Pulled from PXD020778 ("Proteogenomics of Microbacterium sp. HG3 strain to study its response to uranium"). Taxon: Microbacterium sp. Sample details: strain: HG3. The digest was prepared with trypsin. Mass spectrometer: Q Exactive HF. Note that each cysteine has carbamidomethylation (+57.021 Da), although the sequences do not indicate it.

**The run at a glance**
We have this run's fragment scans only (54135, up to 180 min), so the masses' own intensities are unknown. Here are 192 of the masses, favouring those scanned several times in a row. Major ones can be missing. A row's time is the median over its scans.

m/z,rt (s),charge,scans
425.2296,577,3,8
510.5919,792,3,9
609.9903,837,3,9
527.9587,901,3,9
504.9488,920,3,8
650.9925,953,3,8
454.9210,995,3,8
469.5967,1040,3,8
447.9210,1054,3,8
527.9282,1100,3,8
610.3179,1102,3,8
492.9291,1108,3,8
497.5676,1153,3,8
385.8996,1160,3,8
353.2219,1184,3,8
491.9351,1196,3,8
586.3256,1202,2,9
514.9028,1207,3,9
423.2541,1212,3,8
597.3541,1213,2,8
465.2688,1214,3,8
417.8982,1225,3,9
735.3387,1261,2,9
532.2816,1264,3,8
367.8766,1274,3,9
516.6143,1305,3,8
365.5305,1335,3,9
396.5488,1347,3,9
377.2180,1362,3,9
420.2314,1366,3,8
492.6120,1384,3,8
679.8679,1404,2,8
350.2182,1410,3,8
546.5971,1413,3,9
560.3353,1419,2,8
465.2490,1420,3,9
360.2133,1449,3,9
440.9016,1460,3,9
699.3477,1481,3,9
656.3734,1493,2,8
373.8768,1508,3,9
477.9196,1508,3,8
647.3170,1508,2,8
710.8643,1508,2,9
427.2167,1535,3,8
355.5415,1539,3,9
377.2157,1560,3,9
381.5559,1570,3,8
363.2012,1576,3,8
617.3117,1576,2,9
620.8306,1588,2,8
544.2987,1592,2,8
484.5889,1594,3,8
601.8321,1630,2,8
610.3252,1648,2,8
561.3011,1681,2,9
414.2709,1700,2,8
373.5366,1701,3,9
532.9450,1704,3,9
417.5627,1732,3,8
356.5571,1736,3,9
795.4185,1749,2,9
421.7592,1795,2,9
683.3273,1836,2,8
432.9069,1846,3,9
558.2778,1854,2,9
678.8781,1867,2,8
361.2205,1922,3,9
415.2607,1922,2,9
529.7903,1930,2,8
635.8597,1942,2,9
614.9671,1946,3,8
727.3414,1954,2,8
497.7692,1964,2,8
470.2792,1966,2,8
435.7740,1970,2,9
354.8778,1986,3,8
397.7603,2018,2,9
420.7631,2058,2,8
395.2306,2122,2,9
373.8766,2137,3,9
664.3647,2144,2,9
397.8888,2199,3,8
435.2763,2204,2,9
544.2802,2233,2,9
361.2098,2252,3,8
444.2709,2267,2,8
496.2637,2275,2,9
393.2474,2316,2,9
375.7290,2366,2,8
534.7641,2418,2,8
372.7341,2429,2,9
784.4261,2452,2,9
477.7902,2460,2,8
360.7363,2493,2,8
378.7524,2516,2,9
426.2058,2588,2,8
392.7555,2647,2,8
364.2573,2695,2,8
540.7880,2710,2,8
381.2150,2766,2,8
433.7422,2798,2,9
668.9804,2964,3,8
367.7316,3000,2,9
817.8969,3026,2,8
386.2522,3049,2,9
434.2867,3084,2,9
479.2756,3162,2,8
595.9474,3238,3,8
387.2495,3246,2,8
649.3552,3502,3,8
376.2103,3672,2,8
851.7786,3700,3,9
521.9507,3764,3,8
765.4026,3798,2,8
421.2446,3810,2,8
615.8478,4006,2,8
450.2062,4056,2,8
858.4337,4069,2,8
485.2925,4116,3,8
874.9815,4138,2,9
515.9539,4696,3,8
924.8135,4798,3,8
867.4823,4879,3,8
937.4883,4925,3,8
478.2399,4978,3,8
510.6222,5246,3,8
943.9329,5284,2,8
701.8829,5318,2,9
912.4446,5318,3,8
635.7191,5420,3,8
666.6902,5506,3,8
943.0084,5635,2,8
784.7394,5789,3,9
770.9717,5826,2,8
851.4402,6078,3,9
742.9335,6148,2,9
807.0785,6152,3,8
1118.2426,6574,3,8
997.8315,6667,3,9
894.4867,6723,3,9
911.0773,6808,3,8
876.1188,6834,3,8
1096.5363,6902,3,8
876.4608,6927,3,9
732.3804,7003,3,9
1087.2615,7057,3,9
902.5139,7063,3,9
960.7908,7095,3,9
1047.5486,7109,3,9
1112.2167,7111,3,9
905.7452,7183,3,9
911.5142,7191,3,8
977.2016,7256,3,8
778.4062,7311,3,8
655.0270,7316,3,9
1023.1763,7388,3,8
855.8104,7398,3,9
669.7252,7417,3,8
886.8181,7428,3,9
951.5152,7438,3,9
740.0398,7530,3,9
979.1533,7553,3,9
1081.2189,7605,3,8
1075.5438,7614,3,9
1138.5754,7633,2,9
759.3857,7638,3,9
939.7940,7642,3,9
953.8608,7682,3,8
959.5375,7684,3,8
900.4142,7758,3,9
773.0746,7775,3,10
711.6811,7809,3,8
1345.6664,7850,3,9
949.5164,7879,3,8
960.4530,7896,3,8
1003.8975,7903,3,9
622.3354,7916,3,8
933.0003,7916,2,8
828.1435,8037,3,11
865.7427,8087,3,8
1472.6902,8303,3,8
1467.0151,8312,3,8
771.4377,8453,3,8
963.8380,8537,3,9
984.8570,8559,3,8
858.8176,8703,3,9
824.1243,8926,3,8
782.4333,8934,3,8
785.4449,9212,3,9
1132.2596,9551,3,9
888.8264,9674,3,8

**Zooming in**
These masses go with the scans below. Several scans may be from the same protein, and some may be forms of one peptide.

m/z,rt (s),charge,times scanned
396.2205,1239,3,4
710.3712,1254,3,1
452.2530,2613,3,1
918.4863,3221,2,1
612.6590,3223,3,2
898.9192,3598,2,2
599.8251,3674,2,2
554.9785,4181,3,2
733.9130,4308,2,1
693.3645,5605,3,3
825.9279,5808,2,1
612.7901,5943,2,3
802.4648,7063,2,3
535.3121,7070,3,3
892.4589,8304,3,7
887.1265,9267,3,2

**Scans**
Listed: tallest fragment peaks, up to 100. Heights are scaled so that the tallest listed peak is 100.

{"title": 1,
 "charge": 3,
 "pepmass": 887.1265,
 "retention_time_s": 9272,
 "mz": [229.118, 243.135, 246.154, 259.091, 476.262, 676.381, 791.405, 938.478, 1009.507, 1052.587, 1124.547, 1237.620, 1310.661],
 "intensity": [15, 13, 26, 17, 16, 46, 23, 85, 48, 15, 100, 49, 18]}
Fragment ions: 246.154 y2, 476.262 y4, 676.381 y6, 791.405 y7, 1009.507 y9, 1124.547 y10, 1237.620 y11, 229.118 b2, 938.478 b9, 243.135 int(LE), 259.091 int(EE)
Candidate: VEKPQAVDALEEIIDAFDSIMVAR 90%

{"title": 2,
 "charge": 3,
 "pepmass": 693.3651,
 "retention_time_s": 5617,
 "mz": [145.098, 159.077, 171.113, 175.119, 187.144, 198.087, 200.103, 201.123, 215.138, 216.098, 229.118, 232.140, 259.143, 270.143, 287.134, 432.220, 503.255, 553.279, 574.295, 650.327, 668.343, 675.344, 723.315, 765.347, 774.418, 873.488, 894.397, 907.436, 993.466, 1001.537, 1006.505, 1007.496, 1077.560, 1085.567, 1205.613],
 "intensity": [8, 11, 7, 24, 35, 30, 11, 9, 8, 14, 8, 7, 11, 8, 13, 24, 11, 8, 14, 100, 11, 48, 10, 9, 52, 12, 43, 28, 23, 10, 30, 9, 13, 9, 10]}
Fragment ions: 175.119 y1, 432.220 y4, 503.255 y5, 574.295 y6, 675.344 y7, 774.418 y8, 873.488 y9, 1001.537 y10, 723.315 b7, 907.436 b9, 1006.505 b10, 1077.560 b11, 1205.613 b12, 287.134 y2-NH3, 159.077 a2, 171.113 int(AV), 200.103 int(AQ), 201.123 int(VT)
Candidate: DAWGHGVLAVAQVVTAAGAER 99%

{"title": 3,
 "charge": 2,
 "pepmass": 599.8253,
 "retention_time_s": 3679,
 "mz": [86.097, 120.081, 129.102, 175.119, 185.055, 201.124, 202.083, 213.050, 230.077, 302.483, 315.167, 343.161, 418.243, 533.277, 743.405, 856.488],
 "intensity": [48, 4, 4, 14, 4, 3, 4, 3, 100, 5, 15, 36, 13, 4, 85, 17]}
Fragment ions: 175.119 y1, 418.243 y4, 743.405 y7, 856.488 y8, 230.077 b2, 343.161 b3, 213.050 b2-NH3, 202.083 a2, 315.167 a3, 86.097 immonium L/I
Candidate: DNILPIDATAR 99%
Protein: Alpha/beta hydrolase (F6W70_11265, A0AAD3ZXG1, Microbacterium maritypicum)

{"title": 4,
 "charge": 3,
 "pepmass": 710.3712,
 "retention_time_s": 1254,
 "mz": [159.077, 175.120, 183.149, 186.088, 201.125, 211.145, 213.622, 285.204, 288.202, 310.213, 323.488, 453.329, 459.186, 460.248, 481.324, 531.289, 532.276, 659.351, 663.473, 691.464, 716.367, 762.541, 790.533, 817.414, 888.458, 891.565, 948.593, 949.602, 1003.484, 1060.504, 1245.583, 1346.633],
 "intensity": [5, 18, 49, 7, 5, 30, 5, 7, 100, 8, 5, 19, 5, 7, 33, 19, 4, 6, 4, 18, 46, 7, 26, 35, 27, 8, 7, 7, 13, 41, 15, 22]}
Fragment ions: nothing assigned
Candidate: unknown

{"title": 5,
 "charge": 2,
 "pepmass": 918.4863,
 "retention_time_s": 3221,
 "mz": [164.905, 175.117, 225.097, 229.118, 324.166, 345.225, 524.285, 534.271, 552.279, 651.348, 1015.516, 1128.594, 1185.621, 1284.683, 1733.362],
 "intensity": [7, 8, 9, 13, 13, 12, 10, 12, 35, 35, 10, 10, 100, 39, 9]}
Fragment ions: 175.117 y1, 345.225 y3, 1015.516 y9, 1128.594 y10, 1185.621 y11, 1284.683 y12, 229.118 b2, 552.279 b5, 651.348 b6, 534.271 b5-H2O, 524.285 a5, 225.097 int(SH), 324.166 int(VSH)
Candidate: VEVSHVGLNDNVVEGLR 90%
Protein: Carbamoyl phosphate synthase small chain (carA, A0A4Y4B5E5, Microbacterium maritypicum)

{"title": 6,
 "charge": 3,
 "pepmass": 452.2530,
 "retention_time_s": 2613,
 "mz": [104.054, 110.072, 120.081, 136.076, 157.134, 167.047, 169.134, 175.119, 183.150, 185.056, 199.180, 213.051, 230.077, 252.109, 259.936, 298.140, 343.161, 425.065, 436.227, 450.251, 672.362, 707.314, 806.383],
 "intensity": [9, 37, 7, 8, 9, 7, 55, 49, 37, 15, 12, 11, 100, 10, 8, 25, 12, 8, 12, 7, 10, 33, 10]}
Against scan 3, the neutral mass is about 156.10 Da heavier. Recurring here: that scan's b2, b3 and y1.
Fragment ions: 175.119 y1, 450.251 y8^2+, 230.077 b2, 343.161 b3, 213.051 b2-NH3
Candidate: DNILPIDATARR 90%
Protein: Alpha/beta hydrolase (F6W70_11265, A0AAD3ZXG1, Microbacterium maritypicum)

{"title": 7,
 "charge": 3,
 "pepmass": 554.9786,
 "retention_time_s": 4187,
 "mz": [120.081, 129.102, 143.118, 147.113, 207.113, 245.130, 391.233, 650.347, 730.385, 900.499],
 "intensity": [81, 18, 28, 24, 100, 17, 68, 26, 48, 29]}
Fragment ions: 147.113 y1, 391.233 y3, 650.347 y6, 730.385 b6, 900.499 b8, 129.102 y1-H2O, 207.113 a2, 245.130 int(PF), 120.081 immonium F
Candidate: SFERPLIGLSATPFK 90%

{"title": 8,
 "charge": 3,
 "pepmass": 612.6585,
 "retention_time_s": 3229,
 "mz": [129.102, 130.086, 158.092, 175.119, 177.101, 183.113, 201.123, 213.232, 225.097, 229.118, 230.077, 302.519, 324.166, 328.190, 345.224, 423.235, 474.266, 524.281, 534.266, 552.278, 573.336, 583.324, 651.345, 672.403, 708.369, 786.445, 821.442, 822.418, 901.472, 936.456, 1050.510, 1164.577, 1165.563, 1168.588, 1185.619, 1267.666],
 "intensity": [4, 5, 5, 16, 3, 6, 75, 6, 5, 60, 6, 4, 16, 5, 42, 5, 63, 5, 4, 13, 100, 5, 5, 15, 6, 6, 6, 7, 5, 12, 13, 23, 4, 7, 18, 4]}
The same neutral mass as scan 5, at another charge and at about the same time. Shared peaks include that scan's b2, b5, b6, y1, y3 and y11.
Fragment ions: 175.119 y1, 345.224 y3, 474.266 y4, 573.336 y5, 672.403 y6, 786.445 y7, 901.472 y8, 1185.619 y11, 229.118 b2, 328.190 b3, 552.278 b5, 651.345 b6, 708.369 b7, 158.092 y1-NH3, 1168.588 y11-NH3, 1267.666 y12-NH3, 534.266 b5-H2O, 822.418 b16-H2O^2+, 201.123 a2, 524.281 a5, 225.097 int(SH), 230.077 int(ND), 324.166 int(VSH), 423.235 int(VSHV)
Candidate: VEVSHVGLNDNVVEGLR 99%
Protein: Carbamoyl phosphate synthase small chain (carA, A0A4Y4B5E5, Microbacterium maritypicum)

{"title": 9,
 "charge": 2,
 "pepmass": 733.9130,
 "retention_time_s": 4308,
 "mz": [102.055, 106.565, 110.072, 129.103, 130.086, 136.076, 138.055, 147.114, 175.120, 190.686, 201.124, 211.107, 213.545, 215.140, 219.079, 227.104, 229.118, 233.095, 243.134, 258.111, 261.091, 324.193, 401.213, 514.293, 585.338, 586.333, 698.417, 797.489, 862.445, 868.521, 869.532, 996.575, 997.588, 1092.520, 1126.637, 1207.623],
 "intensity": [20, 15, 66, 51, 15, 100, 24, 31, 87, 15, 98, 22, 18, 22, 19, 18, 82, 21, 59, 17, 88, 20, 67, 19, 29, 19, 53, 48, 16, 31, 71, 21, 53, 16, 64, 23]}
Fragment ions: 175.120 y1, 401.213 y3, 514.293 y4, 585.338 y5, 698.417 y6, 797.489 y7, 868.521 y8, 996.575 y9, 229.118 b2, 211.107 b2-H2O, 324.193 b3-H2O, 102.055 a1, 201.124 a2, 215.140 int(LE-CO), 227.104 int(PE), 243.134 int(LE)
Candidate: EVLEQAVIALPER 99%

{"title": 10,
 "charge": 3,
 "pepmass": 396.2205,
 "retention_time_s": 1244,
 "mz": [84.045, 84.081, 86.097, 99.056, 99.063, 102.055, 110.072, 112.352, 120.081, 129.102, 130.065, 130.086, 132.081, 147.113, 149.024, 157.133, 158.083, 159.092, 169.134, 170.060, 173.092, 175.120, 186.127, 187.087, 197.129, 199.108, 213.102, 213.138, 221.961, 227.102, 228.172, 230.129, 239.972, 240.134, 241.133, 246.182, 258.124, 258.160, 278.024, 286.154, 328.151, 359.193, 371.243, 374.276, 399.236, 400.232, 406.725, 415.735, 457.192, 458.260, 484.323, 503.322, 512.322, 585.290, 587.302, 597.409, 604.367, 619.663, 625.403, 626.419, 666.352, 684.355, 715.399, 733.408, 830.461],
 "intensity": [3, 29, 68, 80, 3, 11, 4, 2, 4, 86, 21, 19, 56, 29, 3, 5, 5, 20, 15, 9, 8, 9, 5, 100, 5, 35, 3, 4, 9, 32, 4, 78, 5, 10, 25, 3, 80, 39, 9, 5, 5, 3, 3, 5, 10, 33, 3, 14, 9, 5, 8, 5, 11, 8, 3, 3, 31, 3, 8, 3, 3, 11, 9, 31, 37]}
Fragment ions: 147.113 y1, 246.182 y2, 374.276 y3, 503.322 y4, 604.367 y5, 733.408 y6, 830.461 y7, 415.735 y7^2+, 258.124 b2, 129.102 y1-H2O, 130.086 y1-NH3, 228.172 y2-H2O, 715.399 y6-H2O, 406.725 y7-H2O^2+, 230.129 a2, 328.151 int(PET), 359.193 int(TEK), 457.192 int(PETE), 458.260 int(TEKV), 585.290 int(PETEK), 684.355 int(PETEKV), 84.045 immonium E-H2O, 84.081 immonium K-NH3, 102.055 immonium E, 159.092 immonium W
Candidate: AWVPETEKVK 99%

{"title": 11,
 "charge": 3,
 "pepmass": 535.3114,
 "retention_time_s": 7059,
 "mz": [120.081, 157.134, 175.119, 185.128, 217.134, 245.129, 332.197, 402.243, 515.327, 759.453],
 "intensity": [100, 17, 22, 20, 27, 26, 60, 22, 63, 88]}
Fragment ions: 175.119 y1, 402.243 y3, 515.327 y4, 759.453 y6, 185.128 b2, 332.197 b3, 157.134 a2, 217.134 int(PF-CO), 245.129 int(PF), 120.081 immonium F
Candidate: LAFLASLEPFLVQR 90%
Protein: Alpha/beta hydrolase (F6W70_11265, A0AAD3ZXG1, Microbacterium maritypicum)

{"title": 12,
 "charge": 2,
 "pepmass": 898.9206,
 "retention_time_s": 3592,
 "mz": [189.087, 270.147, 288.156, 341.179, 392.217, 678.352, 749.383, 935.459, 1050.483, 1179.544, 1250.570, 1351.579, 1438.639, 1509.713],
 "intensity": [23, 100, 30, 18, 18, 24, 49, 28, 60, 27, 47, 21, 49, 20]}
Fragment ions: 392.217 y4, 678.352 y7, 749.383 y8, 935.459 y9, 1050.483 y10, 1179.544 y11, 1250.570 y12, 1438.639 y14, 189.087 b2, 288.156 b3, 270.147 b3-H2O, 341.179 b4-H2O
Candidate: TSVASTAEDWANTAASSK 99%

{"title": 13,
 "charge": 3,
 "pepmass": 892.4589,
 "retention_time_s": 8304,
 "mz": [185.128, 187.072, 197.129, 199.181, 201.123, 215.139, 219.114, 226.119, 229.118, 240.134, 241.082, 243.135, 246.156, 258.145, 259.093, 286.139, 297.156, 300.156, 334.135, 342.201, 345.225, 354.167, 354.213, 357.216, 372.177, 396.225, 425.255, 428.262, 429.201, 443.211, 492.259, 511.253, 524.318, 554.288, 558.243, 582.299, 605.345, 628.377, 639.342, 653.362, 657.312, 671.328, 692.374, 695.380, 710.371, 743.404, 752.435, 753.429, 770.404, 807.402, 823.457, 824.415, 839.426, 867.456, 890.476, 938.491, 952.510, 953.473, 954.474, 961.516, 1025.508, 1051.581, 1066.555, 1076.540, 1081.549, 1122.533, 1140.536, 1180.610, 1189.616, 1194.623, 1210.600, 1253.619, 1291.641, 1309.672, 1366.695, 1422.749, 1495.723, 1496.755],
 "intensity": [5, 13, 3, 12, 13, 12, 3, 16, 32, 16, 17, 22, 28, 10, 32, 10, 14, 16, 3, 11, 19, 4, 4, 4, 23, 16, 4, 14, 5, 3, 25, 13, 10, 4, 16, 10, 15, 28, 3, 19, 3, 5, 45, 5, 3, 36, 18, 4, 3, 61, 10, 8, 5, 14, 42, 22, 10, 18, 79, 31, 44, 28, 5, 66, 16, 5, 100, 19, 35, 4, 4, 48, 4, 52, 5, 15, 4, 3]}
Compared with scan 1, the neutral mass is about 16.00 Da heavier. Shared peaks include scan 1's b2, b9 and y2. Shifted by that mass: that scan's y4 to 492.259, y6 to 692.374, y7 to 807.402, y9 to 1025.508, y10 to 1140.536.
Fragment ions: 246.156 y2, 345.225 y3, 492.259 y4, 605.345 y5, 692.374 y6, 807.402 y7, 954.474 y8, 1025.508 y9, 1140.536 y10, 1253.619 y11, 1366.695 y12, 229.118 b2, 357.216 b3, 653.362 b6, 752.435 b7, 867.456 b8, 938.491 b9, 1051.581 b10, 1180.610 b11, 1309.672 b12, 1422.749 b13, 428.262 y4-CH4SO, 628.377 y6-CH4SO, 743.404 y7-CH4SO, 890.476 y8-CH4SO, 961.516 y9-CH4SO, 1076.540 y10-CH4SO, 1122.533 y10-H2O, 1189.616 y11-CH4SO, 953.473 y17-H2O^2+, 582.299 b11-NH3^2+, 1291.641 b12-H2O, 201.123 a2, 185.128 int(AL), 187.072 int(DA), 215.139 int(LE-CO), 219.114 int(AF), 226.119 int(PQ), 240.134 int(EK-H2O), 241.082 int(EE-H2O), 243.135 int(LE), 258.145 int(EK), 259.093 int(EE), 286.139 int(AVD), 297.156 int(PQA), 300.156 int(DAL), 342.201 int(IID), 354.167 int(LEE-H2O), 354.213 int(KPQ), 372.177 int(LEE), 396.225 int(PQAV), 429.201 int(DALE), 443.211 int(ALEE), 511.253 int(PQAVD)
Candidate: VEKPQAVDALEEIIDAFDSIM(+15.99)VAR 99%

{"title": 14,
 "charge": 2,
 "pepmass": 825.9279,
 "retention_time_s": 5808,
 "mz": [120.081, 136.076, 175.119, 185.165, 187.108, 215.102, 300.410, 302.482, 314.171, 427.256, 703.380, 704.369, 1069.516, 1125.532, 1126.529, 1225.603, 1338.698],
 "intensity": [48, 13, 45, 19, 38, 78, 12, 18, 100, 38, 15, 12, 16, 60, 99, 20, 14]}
Fragment ions: 175.119 y1, 703.380 y7, 1125.532 y11, 215.102 b2, 314.171 b3, 427.256 b4, 187.108 a2, 120.081 immonium F
Candidate: DVVLVGFSMGTGELAR 90%
Protein: Alpha/beta hydrolase (F6W70_11265, A0AAD3ZXG1, Microbacterium maritypicum)

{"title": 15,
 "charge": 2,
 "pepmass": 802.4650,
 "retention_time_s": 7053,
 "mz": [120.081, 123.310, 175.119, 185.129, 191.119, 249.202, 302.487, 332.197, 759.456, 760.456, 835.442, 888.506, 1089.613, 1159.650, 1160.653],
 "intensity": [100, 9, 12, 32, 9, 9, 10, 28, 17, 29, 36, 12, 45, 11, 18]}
Same neutral mass as scan 11, in a different charge state and at about the same time. Recurring here: scan 11's b2, b3, y1 and y6.
Fragment ions: 175.119 y1, 759.456 y6, 888.506 y7, 1159.650 y10, 185.129 b2, 332.197 b3, 1089.613 b10, 120.081 immonium F
Candidate: LAFLASLEPFLVQR 99%
Protein: Alpha/beta hydrolase (F6W70_11265, A0AAD3ZXG1, Microbacterium maritypicum)

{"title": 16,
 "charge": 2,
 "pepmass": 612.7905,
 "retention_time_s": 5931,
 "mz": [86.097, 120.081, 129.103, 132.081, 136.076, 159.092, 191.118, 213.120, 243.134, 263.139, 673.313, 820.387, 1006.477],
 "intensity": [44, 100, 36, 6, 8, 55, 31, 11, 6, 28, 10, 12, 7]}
Fragment ions: 673.313 y5, 820.387 y6, 1006.477 y7, 129.103 y1-H2O, 191.118 a2, 120.081 immonium F, 136.076 immonium Y, 159.092 immonium W
Candidate: FAWFTDFYK 90%
Protein: Alpha/beta hydrolase (F6W70_11265, A0AAD3ZXG1, Microbacterium maritypicum)

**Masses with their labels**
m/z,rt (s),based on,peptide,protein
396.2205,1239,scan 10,AWVPETEKVK,-
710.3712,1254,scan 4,unassigned,-
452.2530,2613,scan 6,DNILPIDATARR,Alpha/beta hydrolase (A0AAD3ZXG1)
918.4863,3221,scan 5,VEVSHVGLNDNVVEGLR,carA
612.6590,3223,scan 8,VEVSHVGLNDNVVEGLR,carA
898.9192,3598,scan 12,TSVASTAEDWANTAASSK,-
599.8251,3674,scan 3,DNILPIDATAR,Alpha/beta hydrolase (A0AAD3ZXG1)
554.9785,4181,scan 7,SFERPLIGLSATPFK,-
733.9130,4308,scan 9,EVLEQAVIALPER,-
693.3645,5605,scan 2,DAWGHGVLAVAQVVTAAGAER,-
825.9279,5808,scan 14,DVVLVGFSMGTGELAR,Alpha/beta hydrolase (A0AAD3ZXG1)
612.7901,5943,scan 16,FAWFTDFYK,Alpha/beta hydrolase (A0AAD3ZXG1)
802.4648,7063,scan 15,LAFLASLEPFLVQR,Alpha/beta hydrolase (A0AAD3ZXG1)
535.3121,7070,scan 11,LAFLASLEPFLVQR,Alpha/beta hydrolase (A0AAD3ZXG1)
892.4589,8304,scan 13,VEKPQAVDALEEIIDAFDSIM(+15.99)VAR,-
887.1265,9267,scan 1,VEKPQAVDALEEIIDAFDSIMVAR,-

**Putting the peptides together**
- Scans 3, 6, 11, 14, 15 and 16: 5 peptides of Alpha/beta hydrolase (F6W70_11265, A0AAD3ZXG1, Microbacterium maritypicum). These scans cover residues 92-107, 120-133, 157-165 and 231-242 of its 280 residues.